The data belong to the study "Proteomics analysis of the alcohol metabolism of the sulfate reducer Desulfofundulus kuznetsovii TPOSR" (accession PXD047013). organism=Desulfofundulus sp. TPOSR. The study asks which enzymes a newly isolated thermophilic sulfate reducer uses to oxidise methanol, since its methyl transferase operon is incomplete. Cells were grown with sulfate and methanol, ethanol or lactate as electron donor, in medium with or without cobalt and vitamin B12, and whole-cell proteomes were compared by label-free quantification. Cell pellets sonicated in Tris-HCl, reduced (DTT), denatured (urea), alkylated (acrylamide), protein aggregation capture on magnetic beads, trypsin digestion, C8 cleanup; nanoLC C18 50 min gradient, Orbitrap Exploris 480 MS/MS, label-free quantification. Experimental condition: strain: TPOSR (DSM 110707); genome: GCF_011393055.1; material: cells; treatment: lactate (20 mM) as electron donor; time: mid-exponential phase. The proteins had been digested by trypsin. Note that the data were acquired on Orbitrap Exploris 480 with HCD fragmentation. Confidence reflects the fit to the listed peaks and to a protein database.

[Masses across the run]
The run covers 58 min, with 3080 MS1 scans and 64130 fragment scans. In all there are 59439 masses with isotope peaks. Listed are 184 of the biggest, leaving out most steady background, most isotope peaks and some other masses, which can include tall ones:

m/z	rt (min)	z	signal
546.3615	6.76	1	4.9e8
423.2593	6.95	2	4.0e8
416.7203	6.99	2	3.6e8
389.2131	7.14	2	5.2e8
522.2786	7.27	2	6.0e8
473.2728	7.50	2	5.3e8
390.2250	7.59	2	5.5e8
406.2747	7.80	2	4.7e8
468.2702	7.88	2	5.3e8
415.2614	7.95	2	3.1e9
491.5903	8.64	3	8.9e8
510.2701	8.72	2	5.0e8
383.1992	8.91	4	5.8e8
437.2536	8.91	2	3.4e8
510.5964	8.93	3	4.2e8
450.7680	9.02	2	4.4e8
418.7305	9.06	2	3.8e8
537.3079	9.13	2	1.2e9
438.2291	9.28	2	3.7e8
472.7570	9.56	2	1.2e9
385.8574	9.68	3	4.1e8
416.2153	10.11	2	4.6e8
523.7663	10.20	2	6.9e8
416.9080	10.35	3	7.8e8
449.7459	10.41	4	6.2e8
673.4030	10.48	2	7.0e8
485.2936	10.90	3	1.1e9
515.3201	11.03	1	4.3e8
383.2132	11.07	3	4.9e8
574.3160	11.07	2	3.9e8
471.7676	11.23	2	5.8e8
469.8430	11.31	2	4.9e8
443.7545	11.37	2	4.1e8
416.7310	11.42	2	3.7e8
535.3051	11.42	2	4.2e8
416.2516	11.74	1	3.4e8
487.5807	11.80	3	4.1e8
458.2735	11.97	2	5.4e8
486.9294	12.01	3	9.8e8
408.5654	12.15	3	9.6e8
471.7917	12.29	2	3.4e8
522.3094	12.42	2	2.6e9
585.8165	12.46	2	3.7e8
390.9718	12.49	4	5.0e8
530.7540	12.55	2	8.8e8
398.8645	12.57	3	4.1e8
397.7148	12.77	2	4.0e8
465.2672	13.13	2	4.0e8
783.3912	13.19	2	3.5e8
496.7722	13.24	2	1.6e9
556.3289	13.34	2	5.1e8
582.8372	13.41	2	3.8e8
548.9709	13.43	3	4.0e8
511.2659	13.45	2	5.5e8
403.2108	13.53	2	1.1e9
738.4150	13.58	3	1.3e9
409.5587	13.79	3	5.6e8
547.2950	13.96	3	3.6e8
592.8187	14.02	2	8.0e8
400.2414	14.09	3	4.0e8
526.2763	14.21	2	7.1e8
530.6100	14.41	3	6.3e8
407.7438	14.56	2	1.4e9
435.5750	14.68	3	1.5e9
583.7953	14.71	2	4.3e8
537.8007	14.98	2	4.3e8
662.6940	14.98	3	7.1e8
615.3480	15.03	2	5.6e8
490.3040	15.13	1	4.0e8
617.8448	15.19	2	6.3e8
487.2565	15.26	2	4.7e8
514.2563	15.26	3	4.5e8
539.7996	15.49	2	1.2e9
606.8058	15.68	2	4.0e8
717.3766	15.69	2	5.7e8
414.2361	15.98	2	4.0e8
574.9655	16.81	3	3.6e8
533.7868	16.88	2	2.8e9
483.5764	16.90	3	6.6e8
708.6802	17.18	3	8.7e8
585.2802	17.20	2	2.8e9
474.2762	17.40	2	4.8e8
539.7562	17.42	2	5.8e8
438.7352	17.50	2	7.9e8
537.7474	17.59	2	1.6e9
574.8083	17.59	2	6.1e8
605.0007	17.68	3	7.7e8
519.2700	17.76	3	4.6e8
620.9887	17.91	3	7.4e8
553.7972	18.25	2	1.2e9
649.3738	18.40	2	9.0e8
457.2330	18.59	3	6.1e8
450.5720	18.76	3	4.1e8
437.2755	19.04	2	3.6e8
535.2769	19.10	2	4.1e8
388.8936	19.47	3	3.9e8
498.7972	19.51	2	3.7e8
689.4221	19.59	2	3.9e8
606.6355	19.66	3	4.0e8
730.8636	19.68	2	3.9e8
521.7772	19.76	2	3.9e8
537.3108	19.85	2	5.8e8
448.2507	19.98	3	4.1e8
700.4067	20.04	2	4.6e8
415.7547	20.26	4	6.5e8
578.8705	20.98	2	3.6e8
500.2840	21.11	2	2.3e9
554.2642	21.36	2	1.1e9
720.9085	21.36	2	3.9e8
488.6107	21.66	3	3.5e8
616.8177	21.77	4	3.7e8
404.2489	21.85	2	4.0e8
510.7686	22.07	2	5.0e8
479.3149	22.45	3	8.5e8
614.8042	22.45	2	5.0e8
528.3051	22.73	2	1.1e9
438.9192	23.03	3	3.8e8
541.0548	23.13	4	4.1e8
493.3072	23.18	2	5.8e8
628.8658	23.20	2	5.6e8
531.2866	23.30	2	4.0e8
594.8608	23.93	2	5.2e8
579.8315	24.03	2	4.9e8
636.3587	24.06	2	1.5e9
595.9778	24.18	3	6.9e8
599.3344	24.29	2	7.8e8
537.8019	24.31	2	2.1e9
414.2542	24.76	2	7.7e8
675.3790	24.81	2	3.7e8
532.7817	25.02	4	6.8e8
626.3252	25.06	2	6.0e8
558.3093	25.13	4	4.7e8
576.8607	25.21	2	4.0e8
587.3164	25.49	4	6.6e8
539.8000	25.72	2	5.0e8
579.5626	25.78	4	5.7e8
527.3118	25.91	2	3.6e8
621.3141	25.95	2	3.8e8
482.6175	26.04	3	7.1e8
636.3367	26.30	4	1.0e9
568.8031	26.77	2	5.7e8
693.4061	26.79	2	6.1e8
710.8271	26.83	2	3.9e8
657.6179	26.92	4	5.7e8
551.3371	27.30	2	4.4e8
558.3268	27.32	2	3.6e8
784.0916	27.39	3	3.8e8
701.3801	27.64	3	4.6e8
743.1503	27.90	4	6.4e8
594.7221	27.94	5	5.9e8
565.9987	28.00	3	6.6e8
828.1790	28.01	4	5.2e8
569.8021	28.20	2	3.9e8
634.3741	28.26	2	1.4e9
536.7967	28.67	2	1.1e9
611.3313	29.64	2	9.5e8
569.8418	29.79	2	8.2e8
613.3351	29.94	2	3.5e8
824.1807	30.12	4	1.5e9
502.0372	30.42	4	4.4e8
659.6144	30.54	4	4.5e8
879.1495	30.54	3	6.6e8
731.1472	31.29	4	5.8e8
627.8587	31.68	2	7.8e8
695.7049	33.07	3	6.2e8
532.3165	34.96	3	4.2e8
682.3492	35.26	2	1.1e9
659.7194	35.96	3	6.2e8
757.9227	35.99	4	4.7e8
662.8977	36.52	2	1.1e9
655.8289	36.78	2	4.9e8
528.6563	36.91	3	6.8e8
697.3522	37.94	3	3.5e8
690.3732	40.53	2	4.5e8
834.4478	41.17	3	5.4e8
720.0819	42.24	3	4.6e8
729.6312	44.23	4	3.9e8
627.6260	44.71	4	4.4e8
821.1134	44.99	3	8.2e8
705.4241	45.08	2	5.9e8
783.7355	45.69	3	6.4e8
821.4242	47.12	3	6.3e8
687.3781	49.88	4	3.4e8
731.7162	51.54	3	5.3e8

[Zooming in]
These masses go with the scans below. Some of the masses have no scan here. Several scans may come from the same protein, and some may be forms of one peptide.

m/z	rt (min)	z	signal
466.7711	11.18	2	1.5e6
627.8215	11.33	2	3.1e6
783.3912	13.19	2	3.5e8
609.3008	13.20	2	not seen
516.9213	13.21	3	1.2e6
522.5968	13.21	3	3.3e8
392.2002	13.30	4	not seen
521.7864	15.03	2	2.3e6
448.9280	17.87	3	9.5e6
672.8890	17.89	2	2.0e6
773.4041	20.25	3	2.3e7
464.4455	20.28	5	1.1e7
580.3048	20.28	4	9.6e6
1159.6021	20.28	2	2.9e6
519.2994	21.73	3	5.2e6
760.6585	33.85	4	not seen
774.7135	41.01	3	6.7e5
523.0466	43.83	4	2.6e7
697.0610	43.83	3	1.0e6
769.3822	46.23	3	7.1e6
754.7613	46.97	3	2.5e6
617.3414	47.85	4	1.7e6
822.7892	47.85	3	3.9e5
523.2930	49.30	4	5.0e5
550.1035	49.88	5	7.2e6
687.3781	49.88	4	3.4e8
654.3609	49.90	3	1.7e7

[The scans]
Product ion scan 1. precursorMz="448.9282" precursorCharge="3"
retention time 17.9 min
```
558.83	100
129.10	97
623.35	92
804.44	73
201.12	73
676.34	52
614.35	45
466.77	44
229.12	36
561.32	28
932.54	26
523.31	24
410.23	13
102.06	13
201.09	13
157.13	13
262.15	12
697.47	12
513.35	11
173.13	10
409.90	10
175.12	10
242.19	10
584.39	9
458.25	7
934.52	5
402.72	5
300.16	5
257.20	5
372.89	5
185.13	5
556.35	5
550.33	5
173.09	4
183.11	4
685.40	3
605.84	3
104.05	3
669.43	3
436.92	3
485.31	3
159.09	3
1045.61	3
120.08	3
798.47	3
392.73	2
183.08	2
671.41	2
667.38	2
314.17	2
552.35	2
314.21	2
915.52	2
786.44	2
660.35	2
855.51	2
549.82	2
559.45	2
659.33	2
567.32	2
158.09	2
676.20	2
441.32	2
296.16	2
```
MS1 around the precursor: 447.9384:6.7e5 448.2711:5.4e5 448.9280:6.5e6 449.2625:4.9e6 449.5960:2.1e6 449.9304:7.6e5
Rank 1: VEALKKDLWSR
Match probability: 0.99
Protein: Dissimilatory sulfite reductase beta subunit (SAMN02745219_00873, A0A1M6DA33, Desulfofundulus thermosubterraneus)
Explained peaks: [(102.06, "E immonium"), (157.13, "AL-CO internal"), (158.09, "y_1-NH3"), (159.09, "W immonium"), (173.09, "EA-CO internal"), (175.12, "y_1"), (183.08, "EA-H2O internal"), (185.13, "AL internal"), (201.09, "EA internal"), (201.12, "a_2"), (229.12, "b_2"), (242.19, "LK internal"), (262.15, "y_2"), (296.16, "EAL-H2O internal"), (300.16, "b_3"), (314.17, "EAL internal"), (372.89, "y_9 3+"), (392.73, "b_7 2+"), (402.72, "y_6 2+"), (441.32, "ALKK internal"), (458.25, "y_7-NH3 2+"), (466.77, "y_7 2+"), (485.31, "LKKD internal"), (523.31, "y_8 2+"), (549.82, "y_9-H2O 2+"), (558.83, "y_9 2+"), (561.32, "y_4"), (614.35, "y_10-H2O 2+"), (623.35, "y_10 2+"), (669.43, "b_6"), (676.34, "y_5"), (804.44, "y_6"), (932.54, "y_7"), (1045.61, "y_8")]

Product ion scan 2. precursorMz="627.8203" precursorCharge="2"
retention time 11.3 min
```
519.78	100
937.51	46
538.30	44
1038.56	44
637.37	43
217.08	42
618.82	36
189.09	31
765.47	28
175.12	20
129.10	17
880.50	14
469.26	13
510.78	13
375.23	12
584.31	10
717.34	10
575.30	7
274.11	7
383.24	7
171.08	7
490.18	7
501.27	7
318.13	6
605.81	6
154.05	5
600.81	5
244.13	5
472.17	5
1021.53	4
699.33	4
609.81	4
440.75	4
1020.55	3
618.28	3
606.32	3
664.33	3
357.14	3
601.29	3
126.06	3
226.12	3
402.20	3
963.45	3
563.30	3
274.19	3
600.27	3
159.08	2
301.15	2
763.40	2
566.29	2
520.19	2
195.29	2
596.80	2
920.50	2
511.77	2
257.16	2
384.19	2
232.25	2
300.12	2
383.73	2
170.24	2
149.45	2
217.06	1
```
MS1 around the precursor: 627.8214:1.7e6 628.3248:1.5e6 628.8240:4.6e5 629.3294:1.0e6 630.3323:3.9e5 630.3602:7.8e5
Rank 1: SETGDKVYTVR
Match probability: 0.99
Protein: Dissimilatory sulfite reductase beta subunit (SAMN02745219_00873, A0A1M6DA33, Desulfofundulus thermosubterraneus)
Explained peaks: [(159.08, "TG internal"), (175.12, "y_1"), (189.09, "a_2"), (217.08, "b_2"), (244.13, "DK internal"), (257.16, "y_2-NH3"), (274.11, "TGD internal"), (274.19, "y_2"), (300.12, "b_3-H2O"), (301.15, "GDK internal"), (318.13, "b_3"), (357.14, "b_4-H2O"), (375.23, "y_3"), (383.24, "y_6 2+"), (402.20, "TGDK internal"), (440.75, "y_7 2+"), (469.26, "y_8 2+"), (472.17, "b_5-H2O"), (490.18, "b_5"), (510.78, "y_9-H2O 2+"), (519.78, "y_9 2+"), (538.30, "y_4"), (575.30, "y_10-H2O 2+"), (584.31, "y_10 2+"), (600.27, "b_6-H2O"), (618.28, "b_6"), (618.82, "precursor-H2O 2+"), (637.37, "y_5"), (699.33, "b_7-H2O"), (717.34, "b_7"), (765.47, "y_6"), (880.50, "y_7"), (920.50, "y_8-NH3"), (937.51, "y_8"), (963.45, "b_9-H2O"), (1020.55, "y_9-H2O"), (1021.53, "y_9-NH3"), (1038.56, "y_9")]

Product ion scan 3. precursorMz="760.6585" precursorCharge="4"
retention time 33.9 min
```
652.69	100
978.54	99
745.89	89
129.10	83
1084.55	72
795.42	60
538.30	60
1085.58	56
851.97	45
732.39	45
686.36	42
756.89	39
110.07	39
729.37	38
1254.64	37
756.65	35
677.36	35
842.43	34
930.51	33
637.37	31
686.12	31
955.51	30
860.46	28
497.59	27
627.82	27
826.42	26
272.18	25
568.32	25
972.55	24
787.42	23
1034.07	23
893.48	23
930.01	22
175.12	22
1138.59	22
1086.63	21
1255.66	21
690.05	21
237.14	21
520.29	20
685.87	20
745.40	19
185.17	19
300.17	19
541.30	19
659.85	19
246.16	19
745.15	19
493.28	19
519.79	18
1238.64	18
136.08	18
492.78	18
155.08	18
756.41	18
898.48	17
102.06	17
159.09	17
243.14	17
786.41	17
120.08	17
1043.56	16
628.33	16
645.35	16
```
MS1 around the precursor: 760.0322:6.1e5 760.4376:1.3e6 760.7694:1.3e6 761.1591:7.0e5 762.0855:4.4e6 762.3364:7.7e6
Rank 1: WLYHE[+14.0157]IVEPGVLVHVSETGDKVYTVR
Match probability: 0.40
Other contenders: WLYHEIVE[+14.0157]PGVLVHVSETGDKVYTVR (0.40)
The site of the modification is ambiguous.
Protein: Dissimilatory sulfite reductase beta subunit (SAMN02745219_00873, A0A1M6DA33, Desulfofundulus thermosubterraneus), if the peptide is right
Explained peaks, assuming the first: [(102.06, "E immonium"), (110.07, "H immonium"), (136.08, "Y immonium"), (155.08, "PG internal"), (159.09, "W immonium"), (175.12, "y_1"), (237.14, "VH internal"), (272.18, "a_2"), (300.17, "b_2"), (493.28, "HE[+14.0157]IV internal"), (497.59, "y_13 3+"), (519.79, "y_9 2+"), (520.29, "y_4-H2O"), (538.30, "y_4"), (568.32, "y_15 3+"), (627.82, "y_11 2+"), (637.37, "y_5"), (652.69, "y_18 3+"), (677.36, "y_12 2+"), (745.89, "y_13 2+"), (756.41, "precursor-NH3 4+"), (786.41, "y_14-H2O 2+"), (795.42, "y_14 2+"), (851.97, "y_15 2+"), (893.48, "b_15 2+"), (930.01, "y_17 2+"), (930.51, "y_17 2+ isotope"), (955.51, "b_7"), (978.54, "y_18 2+"), (1034.07, "y_19-H2O 2+"), (1084.55, "b_8"), (1238.64, "b_10"), (1254.64, "y_11")]

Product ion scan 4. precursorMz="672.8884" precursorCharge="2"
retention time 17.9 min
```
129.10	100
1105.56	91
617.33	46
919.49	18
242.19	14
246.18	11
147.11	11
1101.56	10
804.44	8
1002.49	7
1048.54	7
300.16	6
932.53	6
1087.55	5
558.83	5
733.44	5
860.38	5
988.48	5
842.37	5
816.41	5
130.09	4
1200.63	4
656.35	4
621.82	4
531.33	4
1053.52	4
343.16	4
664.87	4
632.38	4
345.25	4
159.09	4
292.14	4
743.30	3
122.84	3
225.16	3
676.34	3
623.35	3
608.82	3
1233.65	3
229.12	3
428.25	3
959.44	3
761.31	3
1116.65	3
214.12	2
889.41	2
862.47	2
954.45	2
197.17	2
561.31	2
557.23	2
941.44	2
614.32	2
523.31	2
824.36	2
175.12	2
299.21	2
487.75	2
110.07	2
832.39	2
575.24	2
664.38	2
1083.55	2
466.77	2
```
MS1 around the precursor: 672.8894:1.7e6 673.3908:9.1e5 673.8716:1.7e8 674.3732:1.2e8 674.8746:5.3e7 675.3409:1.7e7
The same neutral mass as scan 1, at another charge and at about the same time. Recurring here: scan 1's y_4, y_5, y_6, y_7, y_7 2+, y_8 2+, y_9 2+ and y_10 2+.
Rank 1: VEALKKDLWSR
Match probability: 0.90
Protein: Dissimilatory sulfite reductase beta subunit (SAMN02745219_00873, A0A1M6DA33, Desulfofundulus thermosubterraneus)
Explained peaks: [(159.09, "W immonium"), (175.12, "y_1"), (229.12, "b_2"), (300.16, "b_3"), (466.77, "y_7 2+"), (523.31, "y_8 2+"), (558.83, "y_9 2+"), (561.31, "y_4"), (623.35, "y_10 2+"), (664.38, "precursor-NH3 2+"), (676.34, "y_5"), (804.44, "y_6"), (932.53, "y_7"), (1116.65, "y_9")]

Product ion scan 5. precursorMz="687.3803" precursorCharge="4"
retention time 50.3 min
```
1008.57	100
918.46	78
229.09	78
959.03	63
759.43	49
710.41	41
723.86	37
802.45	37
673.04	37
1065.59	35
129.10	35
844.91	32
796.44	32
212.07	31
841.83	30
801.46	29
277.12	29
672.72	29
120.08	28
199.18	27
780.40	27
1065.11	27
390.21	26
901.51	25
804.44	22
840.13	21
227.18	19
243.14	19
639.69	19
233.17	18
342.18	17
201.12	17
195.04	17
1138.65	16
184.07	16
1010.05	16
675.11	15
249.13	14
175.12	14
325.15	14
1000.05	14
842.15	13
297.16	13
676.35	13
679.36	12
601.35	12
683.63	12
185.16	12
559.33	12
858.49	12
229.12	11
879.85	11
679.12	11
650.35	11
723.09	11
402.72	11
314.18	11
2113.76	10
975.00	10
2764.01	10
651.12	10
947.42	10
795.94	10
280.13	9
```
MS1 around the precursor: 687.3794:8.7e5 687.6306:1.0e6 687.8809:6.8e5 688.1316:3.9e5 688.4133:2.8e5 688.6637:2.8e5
Relative to scan 1, this peptide measures about 1401.73 Da heavier. Recurring here: that scan's y_1, y_5, y_6 and y_6 2+. Moved by the same mass, divided by the ion's charge: that scan's y_9 3+ to 840.13 (y_21 3+ here).
Rank 1: NNIEFIVDSLEKVEALKKDLWSR
Match probability: 0.99
Protein: Dissimilatory sulfite reductase beta subunit (SAMN02745219_00873, A0A1M6DA33, Desulfofundulus thermosubterraneus)
Explained peaks: [(120.08, "F immonium"), (175.12, "y_1"), (201.12, "SL internal"), (212.07, "b_2-NH3"), (229.09, "b_2"), (229.12, "VE internal"), (243.14, "IE internal"), (249.13, "EF-CO internal"), (277.12, "EF internal"), (314.18, "a_3"), (325.15, "b_3-NH3"), (342.18, "b_3"), (390.21, "IEF internal"), (402.72, "y_6 2+"), (601.35, "y_15 3+"), (639.69, "y_16 3+"), (672.72, "y_17 3+"), (676.35, "y_5"), (710.41, "y_18 3+"), (759.43, "y_19 3+"), (801.46, "y_13 2+"), (802.45, "y_20 3+"), (804.44, "y_6"), (840.13, "y_21 3+"), (901.51, "y_15 2+"), (959.03, "y_16 2+"), (1000.05, "y_17-NH3 2+"), (1008.57, "y_17 2+"), (1065.11, "y_18 2+"), (1138.65, "y_19 2+")]

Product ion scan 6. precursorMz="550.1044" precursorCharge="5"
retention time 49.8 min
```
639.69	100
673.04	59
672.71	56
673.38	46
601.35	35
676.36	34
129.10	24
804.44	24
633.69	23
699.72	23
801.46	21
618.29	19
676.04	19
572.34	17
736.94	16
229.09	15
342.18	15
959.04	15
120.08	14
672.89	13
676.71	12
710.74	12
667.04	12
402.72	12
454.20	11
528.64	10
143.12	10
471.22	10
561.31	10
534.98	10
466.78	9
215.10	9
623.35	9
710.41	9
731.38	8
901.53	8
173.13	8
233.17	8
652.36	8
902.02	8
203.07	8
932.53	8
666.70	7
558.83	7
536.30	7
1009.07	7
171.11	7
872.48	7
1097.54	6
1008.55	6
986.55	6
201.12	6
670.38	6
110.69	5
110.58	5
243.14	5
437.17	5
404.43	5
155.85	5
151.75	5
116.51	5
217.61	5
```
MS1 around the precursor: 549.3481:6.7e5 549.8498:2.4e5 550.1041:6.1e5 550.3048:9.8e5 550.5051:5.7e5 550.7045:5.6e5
Same neutral mass as scan 5, at another charge and at about the same time. Shared peaks include that scan's y_6 2+, y_13 2+, y_15 3+, y_16 2+, y_16 3+, y_17 2+, y_17 3+ and y_18 3+.
Rank 1: NNIEFIVDSLEKVEALKKDLWSR
Match probability: 0.99
Protein: Dissimilatory sulfite reductase beta subunit (SAMN02745219_00873, A0A1M6DA33, Desulfofundulus thermosubterraneus)
Explained peaks: [(120.08, "F immonium"), (173.13, "SL-CO internal"), (201.12, "SL internal"), (203.07, "DS internal"), (215.10, "VD internal"), (229.09, "b_2"), (243.14, "IE internal"), (342.18, "b_3"), (402.72, "y_6 2+"), (454.20, "b_4-NH3"), (466.78, "y_7 2+"), (471.22, "b_4"), (558.83, "y_9 2+"), (561.31, "y_4"), (572.34, "y_14 3+"), (601.35, "y_15 3+"), (618.29, "b_5"), (623.35, "y_10 2+"), (639.69, "y_16 3+"), (672.71, "y_17 3+"), (672.89, "y_11 2+"), (710.41, "y_18 3+"), (710.74, "y_18 3+ isotope"), (731.38, "b_6"), (736.94, "y_12 2+"), (801.46, "y_13 2+"), (804.44, "y_6"), (932.53, "y_7"), (959.04, "y_16 2+"), (1008.55, "y_17 2+")]

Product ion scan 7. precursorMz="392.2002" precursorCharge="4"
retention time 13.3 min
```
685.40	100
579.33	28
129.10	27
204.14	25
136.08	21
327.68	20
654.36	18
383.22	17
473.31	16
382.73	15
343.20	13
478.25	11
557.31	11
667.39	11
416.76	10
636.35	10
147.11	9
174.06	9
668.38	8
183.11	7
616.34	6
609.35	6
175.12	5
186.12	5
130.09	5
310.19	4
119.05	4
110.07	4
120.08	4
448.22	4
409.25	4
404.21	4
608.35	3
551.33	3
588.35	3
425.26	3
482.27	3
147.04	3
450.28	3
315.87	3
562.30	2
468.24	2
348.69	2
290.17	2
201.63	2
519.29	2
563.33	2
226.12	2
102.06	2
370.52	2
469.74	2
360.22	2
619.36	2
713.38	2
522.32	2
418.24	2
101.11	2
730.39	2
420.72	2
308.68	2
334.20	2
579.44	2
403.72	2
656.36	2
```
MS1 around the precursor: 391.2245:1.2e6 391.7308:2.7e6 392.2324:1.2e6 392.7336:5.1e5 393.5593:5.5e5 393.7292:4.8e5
Rank 1: FGKYDPQNPTKDR
Match probability: 0.90
Protein: Dissimilatory sulfite reductase beta subunit (SAMN02745219_00873, A0A1M6DA33, Desulfofundulus thermosubterraneus)
Explained peaks: [(101.11, "K immonium"), (120.08, "F immonium"), (136.08, "Y immonium"), (175.12, "y_1"), (308.68, "y_5 2+"), (418.24, "y_3"), (420.72, "y_7-H2O 2+"), (469.74, "y_8-NH3 2+"), (478.25, "y_8 2+"), (519.29, "y_4"), (616.34, "y_5"), (730.39, "y_6")]

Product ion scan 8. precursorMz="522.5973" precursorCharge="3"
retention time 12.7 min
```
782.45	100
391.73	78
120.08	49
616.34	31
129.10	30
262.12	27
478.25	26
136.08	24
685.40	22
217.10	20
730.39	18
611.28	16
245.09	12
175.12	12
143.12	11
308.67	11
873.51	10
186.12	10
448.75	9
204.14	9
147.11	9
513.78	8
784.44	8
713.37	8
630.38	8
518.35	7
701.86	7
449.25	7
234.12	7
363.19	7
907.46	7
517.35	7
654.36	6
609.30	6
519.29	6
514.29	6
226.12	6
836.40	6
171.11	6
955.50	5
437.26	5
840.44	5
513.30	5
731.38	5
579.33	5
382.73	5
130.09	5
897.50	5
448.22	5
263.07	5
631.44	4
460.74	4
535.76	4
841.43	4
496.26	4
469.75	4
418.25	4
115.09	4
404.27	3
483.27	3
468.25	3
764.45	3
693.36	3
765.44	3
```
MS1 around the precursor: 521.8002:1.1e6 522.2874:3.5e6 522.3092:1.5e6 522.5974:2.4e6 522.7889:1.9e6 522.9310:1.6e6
Same neutral mass as scan 7, at another charge. Shared peaks include scan 7's y_1, y_3, y_4, y_5, y_5 2+, y_6 and y_8 2+.
Rank 1: FGKYDPQNPTKDR
Match probability: 0.99
Protein: Dissimilatory sulfite reductase beta subunit (SAMN02745219_00873, A0A1M6DA33, Desulfofundulus thermosubterraneus)
Explained peaks: [(120.08, "F immonium"), (136.08, "Y immonium"), (175.12, "y_1"), (308.67, "y_5 2+"), (418.25, "y_3"), (478.25, "y_8 2+"), (496.26, "b_4"), (519.29, "y_4"), (535.76, "y_9 2+"), (611.28, "b_5"), (616.34, "y_5"), (730.39, "y_6"), (836.40, "b_7"), (840.44, "y_7-H2O"), (955.50, "y_8")]

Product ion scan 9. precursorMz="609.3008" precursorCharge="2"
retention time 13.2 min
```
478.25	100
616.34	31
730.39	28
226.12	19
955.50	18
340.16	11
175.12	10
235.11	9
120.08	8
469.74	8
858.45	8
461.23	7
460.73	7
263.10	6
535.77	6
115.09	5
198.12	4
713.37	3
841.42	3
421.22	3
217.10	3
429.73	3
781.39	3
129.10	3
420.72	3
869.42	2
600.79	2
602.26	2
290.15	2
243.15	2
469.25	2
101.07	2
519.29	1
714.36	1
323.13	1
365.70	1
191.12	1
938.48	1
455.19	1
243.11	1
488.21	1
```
Rank 1: FDPQNPTKDR
Match probability: 0.99
Protein: a variant or close relative of Dissimilatory sulfite reductase beta subunit (SAMN02745219_00873, A0A1M6DA33, Desulfofundulus thermosubterraneus)
Explained peaks: [(101.07, "Q immonium"), (120.08, "F immonium"), (175.12, "y_1"), (198.12, "PQ-CO internal"), (226.12, "PQ internal"), (235.11, "a_2"), (243.11, "QN internal"), (263.10, "b_2"), (290.15, "y_2"), (340.16, "PQN internal"), (365.70, "y_6 2+"), (420.72, "y_7-H2O 2+"), (429.73, "y_7 2+"), (455.19, "DPQN internal"), (469.25, "y_8-H2O 2+"), (469.74, "y_8-NH3 2+"), (478.25, "y_8 2+"), (488.21, "b_4"), (519.29, "y_4"), (535.77, "y_9 2+"), (600.79, "precursor-NH3 2+"), (602.26, "b_5"), (616.34, "y_5"), (713.37, "y_6-NH3"), (730.39, "y_6"), (841.42, "y_7-NH3"), (858.45, "y_7"), (955.50, "y_8")]

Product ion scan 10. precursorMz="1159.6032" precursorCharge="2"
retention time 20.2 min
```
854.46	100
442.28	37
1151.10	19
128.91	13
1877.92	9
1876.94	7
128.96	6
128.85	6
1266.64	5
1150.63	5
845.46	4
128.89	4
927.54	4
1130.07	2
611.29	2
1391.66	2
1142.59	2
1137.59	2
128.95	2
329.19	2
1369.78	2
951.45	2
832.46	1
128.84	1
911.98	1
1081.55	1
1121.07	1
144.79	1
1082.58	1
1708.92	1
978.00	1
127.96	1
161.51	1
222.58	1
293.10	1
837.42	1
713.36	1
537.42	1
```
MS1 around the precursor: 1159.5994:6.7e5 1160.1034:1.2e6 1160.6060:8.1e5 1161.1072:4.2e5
Compared with scan 8, this peptide measures about 752.42 Da heavier. The peaks in common include scan 8's b_5. Shifted by that mass, divided by the ion's charge: scan 8's y_1 to 927.54 (y_8 here), y_8 2+ to 854.46 (y_15 2+ here), y_9 2+ to 911.98 (y_16 2+ here).
Rank 1: FGKYDPQNPTKDRITDIGPR
Match probability: 0.90
Protein: Dissimilatory sulfite reductase beta subunit (SAMN02745219_00873, A0A1M6DA33, Desulfofundulus thermosubterraneus)
Explained peaks: [(329.19, "y_3"), (442.28, "y_4"), (611.29, "b_5"), (845.46, "y_15-H2O 2+"), (854.46, "y_15 2+"), (911.98, "y_16 2+"), (927.54, "y_8"), (1151.10, "precursor-NH3 2+"), (1391.66, "b_12"), (1876.94, "b_16"), (1877.92, "b_16 isotope")]

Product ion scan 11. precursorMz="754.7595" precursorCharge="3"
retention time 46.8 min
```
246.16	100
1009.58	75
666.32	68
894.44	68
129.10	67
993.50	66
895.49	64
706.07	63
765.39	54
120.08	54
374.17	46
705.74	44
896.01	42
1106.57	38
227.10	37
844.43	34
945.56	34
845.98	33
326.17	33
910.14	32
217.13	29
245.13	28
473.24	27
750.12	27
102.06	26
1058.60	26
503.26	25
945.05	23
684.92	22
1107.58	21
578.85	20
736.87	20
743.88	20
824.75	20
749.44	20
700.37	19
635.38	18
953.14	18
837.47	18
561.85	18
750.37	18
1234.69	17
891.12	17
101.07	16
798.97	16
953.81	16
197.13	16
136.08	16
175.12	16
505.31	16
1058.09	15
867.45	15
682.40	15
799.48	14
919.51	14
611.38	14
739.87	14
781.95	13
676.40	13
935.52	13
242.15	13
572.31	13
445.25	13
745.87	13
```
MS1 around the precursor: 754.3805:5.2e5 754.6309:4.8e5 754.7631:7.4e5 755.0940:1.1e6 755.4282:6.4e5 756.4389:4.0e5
Rank 1: FPEVVNTVKKIIEVYAADAR
Match probability: 0.99
Protein: a variant or close relative of Dissimilatory sulfite reductase beta subunit (SAMN02745219_00873, A0A1M6DA33, Desulfofundulus thermosubterraneus)
Explained peaks: [(102.06, "E immonium"), (120.08, "F immonium"), (136.08, "Y immonium"), (175.12, "y_1"), (217.13, "a_2"), (227.10, "PE internal"), (245.13, "b_2"), (246.16, "y_2"), (326.17, "PEV internal"), (374.17, "b_3"), (445.25, "a_4"), (473.24, "b_4"), (503.26, "y_5"), (572.31, "b_5"), (666.32, "y_6"), (676.40, "b_12-NH3 2+"), (684.92, "b_12 2+"), (705.74, "y_19 3+"), (706.07, "y_19 3+ isotope"), (749.44, "b_13 2+"), (765.39, "y_7"), (798.97, "b_14 2+"), (837.47, "y_15-NH3 2+"), (845.98, "y_15 2+"), (894.44, "y_8"), (945.05, "y_17 2+"), (945.56, "y_17 2+ isotope"), (1009.58, "y_18 2+"), (1058.09, "y_19 2+"), (1058.60, "y_19 2+ isotope")]

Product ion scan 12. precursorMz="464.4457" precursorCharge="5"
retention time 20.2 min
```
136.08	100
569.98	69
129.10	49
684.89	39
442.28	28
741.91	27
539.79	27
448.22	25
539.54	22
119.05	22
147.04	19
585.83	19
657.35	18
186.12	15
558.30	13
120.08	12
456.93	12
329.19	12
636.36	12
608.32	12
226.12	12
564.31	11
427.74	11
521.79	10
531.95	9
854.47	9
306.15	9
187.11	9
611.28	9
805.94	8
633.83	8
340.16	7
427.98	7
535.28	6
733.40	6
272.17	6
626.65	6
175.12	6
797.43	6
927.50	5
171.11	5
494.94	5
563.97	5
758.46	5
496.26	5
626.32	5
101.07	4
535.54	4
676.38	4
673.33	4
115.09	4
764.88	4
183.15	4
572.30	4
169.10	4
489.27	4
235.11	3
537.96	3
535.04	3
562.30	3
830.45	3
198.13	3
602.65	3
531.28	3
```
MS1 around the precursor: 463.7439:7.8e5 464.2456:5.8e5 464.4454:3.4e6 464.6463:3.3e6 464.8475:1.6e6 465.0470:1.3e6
Same neutral mass as scan 10, at another charge and at about the same time. Recurring here: scan 10's b_5, y_3, y_4 and y_15 2+.
Rank 1: FGKYDPQNPTKDRITDIGPR
Match probability: 0.99
Protein: Dissimilatory sulfite reductase beta subunit (SAMN02745219_00873, A0A1M6DA33, Desulfofundulus thermosubterraneus)
Explained peaks: [(101.07, "Q immonium"), (120.08, "F immonium"), (136.08, "Y immonium"), (171.11, "IG internal"), (175.12, "y_1"), (186.12, "GK internal"), (198.13, "PQ-CO internal"), (226.12, "PQ internal"), (272.17, "y_2"), (306.15, "b_5 2+"), (329.19, "y_3"), (340.16, "PQN internal"), (442.28, "y_4"), (456.93, "y_12 3+"), (494.94, "y_13 3+"), (496.26, "b_4"), (521.79, "y_9 2+"), (569.98, "y_15 3+"), (585.83, "y_10 2+"), (608.32, "y_16 3+"), (611.28, "b_5"), (626.32, "b_16 3+"), (626.65, "b_16 3+ isotope"), (636.36, "y_11 2+"), (676.38, "y_12-NH3 2+"), (684.89, "y_12 2+"), (733.40, "y_13-NH3 2+"), (741.91, "y_13 2+"), (797.43, "y_14-NH3 2+"), (805.94, "y_14 2+"), (854.47, "y_15 2+")]

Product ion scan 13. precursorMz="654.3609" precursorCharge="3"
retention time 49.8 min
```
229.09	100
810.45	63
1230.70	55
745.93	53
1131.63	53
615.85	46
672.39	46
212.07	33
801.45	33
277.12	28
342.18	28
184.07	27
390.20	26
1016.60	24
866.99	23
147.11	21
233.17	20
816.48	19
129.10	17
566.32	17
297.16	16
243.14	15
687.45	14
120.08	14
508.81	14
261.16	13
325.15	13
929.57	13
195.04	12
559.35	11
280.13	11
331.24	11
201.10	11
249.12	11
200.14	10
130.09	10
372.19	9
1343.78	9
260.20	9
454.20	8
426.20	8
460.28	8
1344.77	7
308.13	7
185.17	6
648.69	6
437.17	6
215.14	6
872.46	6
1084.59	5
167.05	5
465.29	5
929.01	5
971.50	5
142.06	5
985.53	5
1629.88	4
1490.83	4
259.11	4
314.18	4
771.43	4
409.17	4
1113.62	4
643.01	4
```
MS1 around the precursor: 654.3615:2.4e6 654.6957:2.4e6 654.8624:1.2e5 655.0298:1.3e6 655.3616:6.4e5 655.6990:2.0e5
Against scan 6, the neutral mass is about 785.42 Da lighter. Recurring here: scan 6's b_2 and b_3. Shifted by that mass, divided by the ion's charge: that scan's y_16 2+ to 566.32 (y_10 2+ here), y_17 2+ to 615.85 (y_11 2+ here).
Rank 1: NNIEFIVDSLEKVEALK
Match probability: 0.99
Protein: Dissimilatory sulfite reductase beta subunit (SAMN02745219_00873, A0A1M6DA33, Desulfofundulus thermosubterraneus)
Explained peaks: [(120.08, "F immonium"), (129.10, "y_1-H2O"), (130.09, "y_1-NH3"), (147.11, "y_1"), (201.10, "a_2"), (212.07, "b_2-NH3"), (215.14, "IE-CO internal"), (229.09, "b_2"), (233.17, "FI-CO internal"), (243.14, "IE internal"), (249.12, "EF-CO internal"), (259.11, "EF-H2O internal"), (260.20, "y_2"), (261.16, "FI internal"), (277.12, "EF internal"), (314.18, "a_3"), (325.15, "b_3-NH3"), (331.24, "y_3"), (342.18, "b_3"), (372.19, "IEF-H2O internal"), (390.20, "IEF internal"), (454.20, "b_4-NH3"), (460.28, "y_4"), (465.29, "y_8 2+"), (508.81, "y_9 2+"), (559.35, "y_5"), (566.32, "y_10 2+"), (615.85, "y_11 2+"), (648.69, "precursor-NH3 3+"), (672.39, "y_12 2+"), (687.45, "y_6"), (745.93, "y_13 2+"), (801.45, "y_14-H2O 2+"), (810.45, "y_14 2+"), (816.48, "y_7"), (866.99, "y_15 2+"), (929.57, "y_8"), (1016.60, "y_9"), (1113.62, "y_10-H2O"), (1131.63, "y_10"), (1230.70, "y_11"), (1343.78, "y_12"), (1490.83, "y_13")]

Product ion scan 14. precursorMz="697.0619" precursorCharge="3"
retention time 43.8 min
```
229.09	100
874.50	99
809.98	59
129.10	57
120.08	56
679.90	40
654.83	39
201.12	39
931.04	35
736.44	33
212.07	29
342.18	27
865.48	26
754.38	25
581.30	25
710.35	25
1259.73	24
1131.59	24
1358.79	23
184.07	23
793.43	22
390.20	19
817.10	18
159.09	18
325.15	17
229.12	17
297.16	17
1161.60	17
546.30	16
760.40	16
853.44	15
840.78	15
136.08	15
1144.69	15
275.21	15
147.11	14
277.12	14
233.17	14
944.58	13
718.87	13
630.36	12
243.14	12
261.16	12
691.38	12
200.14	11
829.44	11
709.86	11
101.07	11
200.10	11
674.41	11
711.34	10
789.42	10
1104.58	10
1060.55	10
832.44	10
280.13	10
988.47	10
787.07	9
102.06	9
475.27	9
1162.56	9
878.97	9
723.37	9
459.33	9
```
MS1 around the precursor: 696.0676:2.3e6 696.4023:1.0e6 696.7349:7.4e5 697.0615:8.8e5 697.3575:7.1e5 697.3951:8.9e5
Against scan 13, the neutral mass is about 128.10 Da heavier. Recurring here: that scan's b_2, b_3 and y_1. Moved by the same mass, divided by the ion's charge: that scan's y_3 to 459.33 (y_4 here), y_7 to 944.58 (y_8 here), y_9 to 1144.69 (y_10 here), y_10 to 1259.73 (y_11 here), y_10 2+ to 630.36 (y_11 2+ here).
Rank 1: NNIEFIVDSLEKVEALKK
Match probability: 0.99
Protein: Dissimilatory sulfite reductase beta subunit (SAMN02745219_00873, A0A1M6DA33, Desulfofundulus thermosubterraneus)
Explained peaks: [(102.06, "E immonium"), (120.08, "F immonium"), (129.10, "y_1-H2O"), (147.11, "y_1"), (201.12, "SL internal"), (212.07, "b_2-NH3"), (229.09, "b_2"), (229.12, "VE internal"), (233.17, "FI-CO internal"), (243.14, "IE internal"), (261.16, "FI internal"), (275.21, "y_2"), (277.12, "EF internal"), (325.15, "b_3-NH3"), (342.18, "b_3"), (390.20, "IEF internal"), (459.33, "y_4"), (630.36, "y_11 2+"), (679.90, "y_12 2+"), (691.38, "precursor-NH3 3+"), (736.44, "y_13 2+"), (809.98, "y_14 2+"), (865.48, "y_15-H2O 2+"), (874.50, "y_15 2+"), (931.04, "y_16 2+"), (944.58, "y_8"), (1144.69, "y_10"), (1259.73, "y_11"), (1358.79, "y_12")]

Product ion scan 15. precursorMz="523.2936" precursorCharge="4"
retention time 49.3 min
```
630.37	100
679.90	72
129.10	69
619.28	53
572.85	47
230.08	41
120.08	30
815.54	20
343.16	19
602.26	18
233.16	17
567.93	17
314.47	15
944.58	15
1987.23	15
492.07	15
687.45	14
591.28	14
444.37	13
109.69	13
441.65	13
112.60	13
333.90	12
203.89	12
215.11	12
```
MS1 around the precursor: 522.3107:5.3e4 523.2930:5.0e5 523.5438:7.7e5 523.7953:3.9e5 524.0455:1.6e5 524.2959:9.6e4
Against scan 14, this peptide measures about 0.98 Da heavier. Shared peaks include that scan's y_8, y_11 2+ and y_12 2+. Shifted by that mass: that scan's b_2 to 230.08, b_3 to 343.16.
Rank 1: NN[+0.9840]IEFIVDSLEKVEALKK
Match probability: 0.55
Other contenders: N[+0.9840]NIEFIVDSLEKVEALKK (0.40)
The site of the modification is ambiguous.
Protein: Dissimilatory sulfite reductase beta subunit (SAMN02745219_00873, A0A1M6DA33, Desulfofundulus thermosubterraneus)
Explained peaks, assuming the first: [(120.08, "F immonium"), (129.10, "y_1-H2O"), (215.11, "VD internal"), (230.08, "b_2"), (343.16, "b_3"), (572.85, "y_10 2+"), (591.28, "a_5"), (602.26, "b_5-NH3"), (619.28, "b_5"), (630.37, "y_11 2+"), (679.90, "y_12 2+"), (687.45, "y_6"), (815.54, "y_7"), (944.58, "y_8")]

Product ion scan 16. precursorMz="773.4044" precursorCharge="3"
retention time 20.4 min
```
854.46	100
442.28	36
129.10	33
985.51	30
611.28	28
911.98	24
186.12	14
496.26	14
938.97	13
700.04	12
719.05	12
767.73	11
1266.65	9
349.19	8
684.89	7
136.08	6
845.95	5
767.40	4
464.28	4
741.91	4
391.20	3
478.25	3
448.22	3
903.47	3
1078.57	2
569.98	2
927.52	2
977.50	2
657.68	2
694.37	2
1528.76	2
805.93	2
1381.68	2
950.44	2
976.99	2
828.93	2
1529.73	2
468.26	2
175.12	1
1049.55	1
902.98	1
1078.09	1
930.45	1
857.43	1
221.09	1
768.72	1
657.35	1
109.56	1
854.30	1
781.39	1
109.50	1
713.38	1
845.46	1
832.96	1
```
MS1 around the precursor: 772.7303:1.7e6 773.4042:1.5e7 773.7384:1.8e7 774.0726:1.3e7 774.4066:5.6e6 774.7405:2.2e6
The same neutral mass as scan 10, in a different charge state and at about the same time. Shared peaks include that scan's b_5, y_4, y_15 2+ and y_16 2+.
Rank 1: FGKYDPQNPTKDRITDIGPR
Match probability: 0.90
Protein: Dissimilatory sulfite reductase beta subunit (SAMN02745219_00873, A0A1M6DA33, Desulfofundulus thermosubterraneus)
Explained peaks: [(136.08, "Y immonium"), (175.12, "y_1"), (186.12, "GK internal"), (349.19, "GKY internal"), (442.28, "y_4"), (464.28, "y_8 2+"), (468.26, "a_4"), (478.25, "b_4-H2O"), (496.26, "b_4"), (611.28, "b_5"), (684.89, "y_12 2+"), (741.91, "y_13 2+"), (767.40, "precursor-H2O 3+"), (767.73, "precursor-NH3 3+"), (805.93, "y_14 2+"), (845.46, "y_15-H2O 2+"), (845.95, "y_15-NH3 2+"), (854.46, "y_15 2+"), (903.47, "y_16-NH3 2+"), (911.98, "y_16 2+"), (930.45, "b_16-NH3 2+"), (938.97, "b_16 2+"), (950.44, "b_8")]

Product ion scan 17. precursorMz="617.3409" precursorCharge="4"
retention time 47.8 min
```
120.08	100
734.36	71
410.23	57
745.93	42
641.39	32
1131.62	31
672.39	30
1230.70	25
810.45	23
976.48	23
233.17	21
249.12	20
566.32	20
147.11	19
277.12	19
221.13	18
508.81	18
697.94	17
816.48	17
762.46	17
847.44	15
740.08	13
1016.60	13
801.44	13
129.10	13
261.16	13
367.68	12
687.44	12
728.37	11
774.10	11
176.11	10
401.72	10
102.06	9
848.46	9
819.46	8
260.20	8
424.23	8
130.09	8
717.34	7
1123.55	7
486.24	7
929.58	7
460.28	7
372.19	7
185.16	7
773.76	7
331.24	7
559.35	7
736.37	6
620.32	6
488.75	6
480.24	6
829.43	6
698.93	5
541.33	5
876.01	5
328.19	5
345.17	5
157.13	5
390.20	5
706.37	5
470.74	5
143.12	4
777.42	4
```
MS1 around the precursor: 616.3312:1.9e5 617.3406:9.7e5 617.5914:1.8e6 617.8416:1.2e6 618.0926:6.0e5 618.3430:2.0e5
Relative to scan 13, this peptide measures about 505.27 Da heavier. The peaks in common include scan 13's y_9, y_9 2+, y_10, y_10 2+, y_11, y_12 2+, y_13 2+ and y_14 2+. Moved by the same mass: scan 13's b_2 to 734.36 (b_6 here), b_3 to 847.44 (b_7 here).
Rank 1: FTTRNNIEFIVDSLEKVEALK
Match probability: 0.99
Protein: Dissimilatory sulfite reductase beta subunit (SAMN02745219_00873, A0A1M6DA33, Desulfofundulus thermosubterraneus)
Explained peaks: [(102.06, "E immonium"), (120.08, "F immonium"), (129.10, "y_1-H2O"), (130.09, "y_1-NH3"), (147.11, "y_1"), (221.13, "a_2"), (233.17, "FI-CO internal"), (249.12, "b_2"), (260.20, "y_2"), (261.16, "FI internal"), (277.12, "EF internal"), (328.19, "IVD internal"), (331.24, "y_3"), (367.68, "b_6 2+"), (372.19, "IEF-H2O internal"), (390.20, "IEF internal"), (424.23, "b_7 2+"), (460.28, "y_4"), (480.24, "b_8-NH3 2+"), (486.24, "TRNN internal"), (488.75, "b_8 2+"), (508.81, "y_9 2+"), (541.33, "y_5-H2O"), (559.35, "y_5"), (566.32, "y_10 2+"), (620.32, "b_5"), (672.39, "y_12 2+"), (687.44, "y_6"), (706.37, "a_6"), (717.34, "b_6-NH3"), (734.36, "b_6"), (736.37, "b_19 3+"), (740.08, "y_19 3+"), (745.93, "y_13 2+"), (773.76, "y_20 3+"), (774.10, "y_20 3+ isotope"), (801.44, "y_14-H2O 2+"), (810.45, "y_14 2+"), (816.48, "y_7"), (829.43, "b_7-H2O"), (847.44, "b_7"), (929.58, "y_8"), (976.48, "b_8"), (1016.60, "y_9"), (1123.55, "b_9"), (1131.62, "y_10"), (1230.70, "y_11")]

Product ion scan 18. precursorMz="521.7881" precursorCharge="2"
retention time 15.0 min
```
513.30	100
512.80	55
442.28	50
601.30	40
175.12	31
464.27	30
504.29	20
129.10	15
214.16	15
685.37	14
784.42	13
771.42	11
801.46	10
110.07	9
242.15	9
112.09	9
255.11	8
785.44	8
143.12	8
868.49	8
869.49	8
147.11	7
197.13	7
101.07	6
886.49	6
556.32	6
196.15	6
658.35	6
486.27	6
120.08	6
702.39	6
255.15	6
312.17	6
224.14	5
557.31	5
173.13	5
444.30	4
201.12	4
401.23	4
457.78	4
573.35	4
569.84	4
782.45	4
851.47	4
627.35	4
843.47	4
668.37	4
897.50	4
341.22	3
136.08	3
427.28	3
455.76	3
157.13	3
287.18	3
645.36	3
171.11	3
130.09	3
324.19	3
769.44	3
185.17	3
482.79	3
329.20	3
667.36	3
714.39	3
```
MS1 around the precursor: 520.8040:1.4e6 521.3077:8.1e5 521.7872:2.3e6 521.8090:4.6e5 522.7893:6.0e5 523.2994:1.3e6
Against scan 16, this peptide measures about 1275.63 Da lighter. Shared peaks include scan 16's y_1, y_4 and y_8 2+.
Rank 1: DRITDIGPR
Match probability: 0.99
Protein: Dissimilatory sulfite reductase beta subunit (SAMN02745219_00873, A0A1M6DA33, Desulfofundulus thermosubterraneus)
Explained peaks: [(112.09, "R-NH3 immonium"), (175.12, "y_1"), (255.11, "b_2-NH3"), (255.15, "y_2-NH3"), (312.17, "y_3-NH3"), (329.20, "y_3"), (442.28, "y_4"), (455.76, "y_8-NH3 2+"), (464.27, "y_8 2+"), (486.27, "b_4"), (557.31, "y_5"), (601.30, "b_5"), (658.35, "y_6"), (714.39, "b_6")]
Probably co-isolated: QLVEELRR, 2+, precursor 521.81. Ions: b_2 242.15, b_3 341.22, y_3 444.30, y_4 573.35, y_5 702.39, y_6 801.46, b_7 868.49

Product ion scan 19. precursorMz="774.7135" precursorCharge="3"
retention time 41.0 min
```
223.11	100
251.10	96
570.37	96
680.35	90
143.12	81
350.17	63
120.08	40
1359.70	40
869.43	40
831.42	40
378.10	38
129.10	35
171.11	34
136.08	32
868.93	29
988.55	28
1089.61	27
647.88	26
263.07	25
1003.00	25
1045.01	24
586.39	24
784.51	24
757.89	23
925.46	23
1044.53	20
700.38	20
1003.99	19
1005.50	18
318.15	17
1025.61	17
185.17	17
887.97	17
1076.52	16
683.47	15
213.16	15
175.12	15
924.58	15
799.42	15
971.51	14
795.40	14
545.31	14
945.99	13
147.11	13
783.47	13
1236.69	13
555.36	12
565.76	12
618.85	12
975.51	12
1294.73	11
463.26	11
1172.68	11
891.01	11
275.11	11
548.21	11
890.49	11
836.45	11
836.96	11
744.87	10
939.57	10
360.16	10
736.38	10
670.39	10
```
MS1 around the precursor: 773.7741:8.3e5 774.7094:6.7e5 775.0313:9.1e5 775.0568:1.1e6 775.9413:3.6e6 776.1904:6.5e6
Rank 1: AVMDELFDYFTGM[+15.9949]TLPAKVR as its M+2 isotope
Match probability: 0.90
Protein: Dissimilatory sulfite reductase beta subunit (SAMN02745219_00873, A0A1M6DA33, Desulfofundulus thermosubterraneus)
Explained peaks: [(120.08, "F immonium"), (136.08, "Y immonium"), (143.12, "a_2"), (171.11, "b_2"), (175.12, "y_1"), (545.31, "y_10 2+"), (570.37, "y_5"), (618.85, "y_11 2+"), (683.47, "y_6"), (700.38, "y_12 2+"), (757.89, "y_13 2+"), (784.51, "y_7"), (831.42, "y_14 2+"), (887.97, "y_15 2+"), (988.55, "y_9"), (1089.61, "y_10"), (1236.69, "y_11")]

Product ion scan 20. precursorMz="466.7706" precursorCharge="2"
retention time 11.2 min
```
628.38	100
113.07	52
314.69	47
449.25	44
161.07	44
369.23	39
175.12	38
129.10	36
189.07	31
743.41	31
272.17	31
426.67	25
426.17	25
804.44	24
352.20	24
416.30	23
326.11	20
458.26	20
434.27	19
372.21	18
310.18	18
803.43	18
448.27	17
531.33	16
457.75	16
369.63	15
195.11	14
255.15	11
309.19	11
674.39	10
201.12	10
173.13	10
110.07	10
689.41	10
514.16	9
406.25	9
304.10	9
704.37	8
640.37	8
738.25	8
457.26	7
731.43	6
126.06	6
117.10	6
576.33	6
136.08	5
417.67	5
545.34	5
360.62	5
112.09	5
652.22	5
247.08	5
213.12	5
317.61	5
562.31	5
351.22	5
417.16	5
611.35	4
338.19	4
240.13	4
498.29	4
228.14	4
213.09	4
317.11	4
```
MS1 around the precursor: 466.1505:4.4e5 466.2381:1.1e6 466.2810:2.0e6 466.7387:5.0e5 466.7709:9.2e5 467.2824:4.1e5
Rank 1: KDLWSRK
Match probability: 0.90
Protein: Dissimilatory sulfite reductase beta subunit (SAMN02745219_00873, A0A1M6DA33, Desulfofundulus thermosubterraneus)
Explained peaks: [(112.09, "R-NH3 immonium"), (129.10, "y_1-H2O"), (458.26, "precursor-NH3 2+"), (576.33, "y_4"), (689.41, "y_5"), (804.44, "y_6")]

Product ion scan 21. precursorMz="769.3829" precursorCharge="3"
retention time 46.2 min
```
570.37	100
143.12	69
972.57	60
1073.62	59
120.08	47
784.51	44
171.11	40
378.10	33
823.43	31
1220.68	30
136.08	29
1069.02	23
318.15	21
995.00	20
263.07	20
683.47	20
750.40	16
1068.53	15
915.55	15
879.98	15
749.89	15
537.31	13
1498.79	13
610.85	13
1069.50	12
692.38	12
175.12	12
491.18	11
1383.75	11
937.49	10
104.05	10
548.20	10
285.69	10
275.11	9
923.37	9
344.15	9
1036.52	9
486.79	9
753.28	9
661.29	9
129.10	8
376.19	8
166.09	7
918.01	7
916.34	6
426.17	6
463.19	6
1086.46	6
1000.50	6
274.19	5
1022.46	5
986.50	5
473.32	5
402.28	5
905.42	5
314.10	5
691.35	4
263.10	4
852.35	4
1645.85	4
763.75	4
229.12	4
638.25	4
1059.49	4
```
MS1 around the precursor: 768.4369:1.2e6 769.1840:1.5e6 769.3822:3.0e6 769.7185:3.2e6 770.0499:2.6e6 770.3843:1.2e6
Rank 1: AVMDELFDYFTGMTLPAKVR as its M+2 isotope
Match probability: 0.90
Protein: Dissimilatory sulfite reductase beta subunit (SAMN02745219_00873, A0A1M6DA33, Desulfofundulus thermosubterraneus)
Explained peaks: [(104.05, "M immonium"), (120.08, "F immonium"), (136.08, "Y immonium"), (143.12, "a_2"), (171.11, "b_2"), (175.12, "y_1"), (263.10, "FD internal"), (274.19, "y_2"), (285.69, "y_5 2+"), (376.19, "LFD internal"), (402.28, "y_3"), (426.17, "FDY internal"), (473.32, "y_4"), (486.79, "y_9 2+"), (537.31, "y_10 2+"), (570.37, "y_5"), (610.85, "y_11 2+"), (683.47, "y_6"), (692.38, "y_12 2+"), (749.89, "y_13 2+"), (750.40, "y_13 2+ isotope"), (784.51, "y_7"), (823.43, "y_14 2+"), (879.98, "y_15 2+"), (915.55, "y_8"), (972.57, "y_9"), (1073.62, "y_10"), (1220.68, "y_11"), (1383.75, "y_12"), (1498.79, "y_13"), (1645.85, "y_14")]

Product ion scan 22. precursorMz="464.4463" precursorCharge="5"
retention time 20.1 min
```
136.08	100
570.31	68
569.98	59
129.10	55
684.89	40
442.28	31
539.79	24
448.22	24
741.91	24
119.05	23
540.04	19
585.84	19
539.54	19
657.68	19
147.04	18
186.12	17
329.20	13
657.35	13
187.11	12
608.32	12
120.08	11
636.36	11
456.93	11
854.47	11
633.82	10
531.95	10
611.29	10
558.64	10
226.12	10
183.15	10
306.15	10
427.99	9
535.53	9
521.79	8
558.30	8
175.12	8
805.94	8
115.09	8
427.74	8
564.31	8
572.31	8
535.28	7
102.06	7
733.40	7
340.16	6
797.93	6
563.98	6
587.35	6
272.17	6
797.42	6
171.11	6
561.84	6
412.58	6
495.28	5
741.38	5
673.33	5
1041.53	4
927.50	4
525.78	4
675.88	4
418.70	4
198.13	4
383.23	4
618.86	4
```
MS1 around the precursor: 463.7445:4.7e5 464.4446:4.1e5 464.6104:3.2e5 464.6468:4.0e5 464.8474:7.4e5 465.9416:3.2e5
The same precursor as scan 12 and at about the same time. Shared peaks include scan 12's y_11 2+, y_12 2+, y_12 3+, y_13 2+, y_14 2+, y_15 2+, y_15 3+ and y_16 3+.
Rank 1: FGKYDPQNPTKDRITDIGPR
Match probability: 0.99
Protein: Dissimilatory sulfite reductase beta subunit (SAMN02745219_00873, A0A1M6DA33, Desulfofundulus thermosubterraneus)
Explained peaks: [(120.08, "F immonium"), (136.08, "Y immonium"), (171.11, "IG internal"), (175.12, "y_1"), (186.12, "GK internal"), (198.13, "PQ-CO internal"), (226.12, "PQ internal"), (272.17, "y_2"), (306.15, "b_5 2+"), (329.20, "y_3"), (340.16, "PQN internal"), (418.70, "b_7 2+"), (442.28, "y_4"), (456.93, "y_12 3+"), (521.79, "y_9 2+"), (569.98, "y_15 3+"), (570.31, "y_15 3+ isotope"), (585.84, "y_10 2+"), (608.32, "y_16 3+"), (611.29, "b_5"), (636.36, "y_11 2+"), (675.88, "y_12-H2O 2+"), (684.89, "y_12 2+"), (733.40, "y_13-NH3 2+"), (741.91, "y_13 2+"), (797.42, "y_14-NH3 2+"), (797.93, "y_14-NH3 2+ isotope"), (805.94, "y_14 2+"), (854.47, "y_15 2+")]

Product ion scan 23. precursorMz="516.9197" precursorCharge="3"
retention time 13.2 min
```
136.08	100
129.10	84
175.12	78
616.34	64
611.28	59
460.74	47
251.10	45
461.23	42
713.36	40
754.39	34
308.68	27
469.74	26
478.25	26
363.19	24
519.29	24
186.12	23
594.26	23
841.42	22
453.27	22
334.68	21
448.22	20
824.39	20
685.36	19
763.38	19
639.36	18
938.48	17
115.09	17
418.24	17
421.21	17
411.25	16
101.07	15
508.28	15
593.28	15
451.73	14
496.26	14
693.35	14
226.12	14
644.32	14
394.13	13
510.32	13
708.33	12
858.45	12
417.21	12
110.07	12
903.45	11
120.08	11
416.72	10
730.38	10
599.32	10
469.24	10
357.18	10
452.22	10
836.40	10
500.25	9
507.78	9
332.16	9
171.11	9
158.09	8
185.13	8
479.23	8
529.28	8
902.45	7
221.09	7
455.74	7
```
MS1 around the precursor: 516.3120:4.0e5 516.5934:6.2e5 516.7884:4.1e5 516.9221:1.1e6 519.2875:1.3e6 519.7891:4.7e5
Against scan 8, the neutral mass is about 17.03 Da lighter. Shared peaks include that scan's b_4, b_5, b_7, y_1, y_3, y_4, y_5 and y_5 2+. Moved by the same mass, divided by the ion's charge: that scan's y_6 to 713.36, y_8 to 938.48, y_8 2+ to 469.74.
Rank 1: FGKYDPQN[-17.0265]PTKDR
Match probability: 0.75
Protein: Dissimilatory sulfite reductase beta subunit (SAMN02745219_00873, A0A1M6DA33, Desulfofundulus thermosubterraneus), if the peptide is right
Explained peaks: [(101.07, "Q immonium"), (120.08, "F immonium"), (136.08, "Y immonium"), (158.09, "y_1-NH3"), (175.12, "y_1"), (186.12, "GK internal"), (226.12, "PQ internal"), (308.68, "y_5 2+"), (357.18, "y_6 2+"), (418.24, "y_3"), (421.21, "y_7 2+"), (460.74, "y_8-H2O 2+"), (469.74, "y_8 2+"), (478.25, "b_4-H2O"), (479.23, "b_4-NH3"), (496.26, "b_4"), (519.29, "y_4"), (593.28, "b_5-H2O"), (594.26, "b_5-NH3"), (599.32, "y_5-NH3"), (611.28, "b_5"), (616.34, "y_5"), (708.33, "b_6"), (713.36, "y_6"), (824.39, "y_7-NH3"), (836.40, "b_7"), (841.42, "y_7"), (938.48, "y_8")]

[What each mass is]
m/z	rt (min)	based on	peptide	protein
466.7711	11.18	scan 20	KDLWSRK	Dissimilatory sulfite reductase beta subunit (A0A1M6DA33)
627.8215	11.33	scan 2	SETGDKVYTVR	Dissimilatory sulfite reductase beta subunit (A0A1M6DA33)
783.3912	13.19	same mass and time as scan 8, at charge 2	FGKYDPQNPTKDR	Dissimilatory sulfite reductase beta subunit (A0A1M6DA33)
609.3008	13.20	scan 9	FDPQNPTKDR	a variant or close relative of Dissimilatory sulfite reductase beta subunit (A0A1M6DA33)
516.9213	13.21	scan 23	FGKYDPQN[-17.0265]PTKDR (uncertain)	Dissimilatory sulfite reductase beta subunit (A0A1M6DA33), if the peptide is right
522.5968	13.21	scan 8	FGKYDPQNPTKDR	Dissimilatory sulfite reductase beta subunit (A0A1M6DA33)
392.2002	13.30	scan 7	FGKYDPQNPTKDR	Dissimilatory sulfite reductase beta subunit (A0A1M6DA33)
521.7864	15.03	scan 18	DRITDIGPR	Dissimilatory sulfite reductase beta subunit (A0A1M6DA33)
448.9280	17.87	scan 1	VEALKKDLWSR	Dissimilatory sulfite reductase beta subunit (A0A1M6DA33)
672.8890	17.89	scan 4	VEALKKDLWSR	Dissimilatory sulfite reductase beta subunit (A0A1M6DA33)
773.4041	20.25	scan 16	FGKYDPQNPTKDRITDIGPR	Dissimilatory sulfite reductase beta subunit (A0A1M6DA33)
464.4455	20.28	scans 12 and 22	FGKYDPQNPTKDRITDIGPR	Dissimilatory sulfite reductase beta subunit (A0A1M6DA33)
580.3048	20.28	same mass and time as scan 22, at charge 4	FGKYDPQNPTKDRITDIGPR	Dissimilatory sulfite reductase beta subunit (A0A1M6DA33)
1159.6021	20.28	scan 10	FGKYDPQNPTKDRITDIGPR	Dissimilatory sulfite reductase beta subunit (A0A1M6DA33)
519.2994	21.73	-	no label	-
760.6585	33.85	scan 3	WLYHE[+14.0157]IVEPGVLVHVSETGDKVYTVR (only a guess)	Dissimilatory sulfite reductase beta subunit (A0A1M6DA33), if the peptide is right
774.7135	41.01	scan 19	AVMDELFDYFTGM[+15.9949]TLPAKVR as its M+2 isotope	Dissimilatory sulfite reductase beta subunit (A0A1M6DA33)
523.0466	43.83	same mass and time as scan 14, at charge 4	NNIEFIVDSLEKVEALKK	Dissimilatory sulfite reductase beta subunit (A0A1M6DA33)
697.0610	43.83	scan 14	NNIEFIVDSLEKVEALKK	Dissimilatory sulfite reductase beta subunit (A0A1M6DA33)
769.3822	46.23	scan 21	AVMDELFDYFTGMTLPAKVR as its M+2 isotope	Dissimilatory sulfite reductase beta subunit (A0A1M6DA33)
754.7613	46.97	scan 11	FPEVVNTVKKIIEVYAADAR	a variant or close relative of Dissimilatory sulfite reductase beta subunit (A0A1M6DA33)
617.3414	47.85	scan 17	FTTRNNIEFIVDSLEKVEALK	Dissimilatory sulfite reductase beta subunit (A0A1M6DA33)
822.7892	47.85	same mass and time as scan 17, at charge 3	FTTRNNIEFIVDSLEKVEALK	Dissimilatory sulfite reductase beta subunit (A0A1M6DA33)
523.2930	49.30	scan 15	NN[+0.9840]IEFIVDSLEKVEALKK (site uncertain)	Dissimilatory sulfite reductase beta subunit (A0A1M6DA33)
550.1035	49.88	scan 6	NNIEFIVDSLEKVEALKKDLWSR	Dissimilatory sulfite reductase beta subunit (A0A1M6DA33)
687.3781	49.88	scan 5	NNIEFIVDSLEKVEALKKDLWSR	Dissimilatory sulfite reductase beta subunit (A0A1M6DA33)
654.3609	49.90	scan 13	NNIEFIVDSLEKVEALK	Dissimilatory sulfite reductase beta subunit (A0A1M6DA33)

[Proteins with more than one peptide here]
- Scans 1, 2, 4, 5, 6, 7, 8, 9, 10, 11, 12, 13, 14, 15, 16, 17, 18, 19, 20, 21 and 22: 13 peptides of Dissimilatory sulfite reductase beta subunit (SAMN02745219_00873, A0A1M6DA33, Desulfofundulus thermosubterraneus) or of its close relatives. Scans 3 and 23 may belong here too.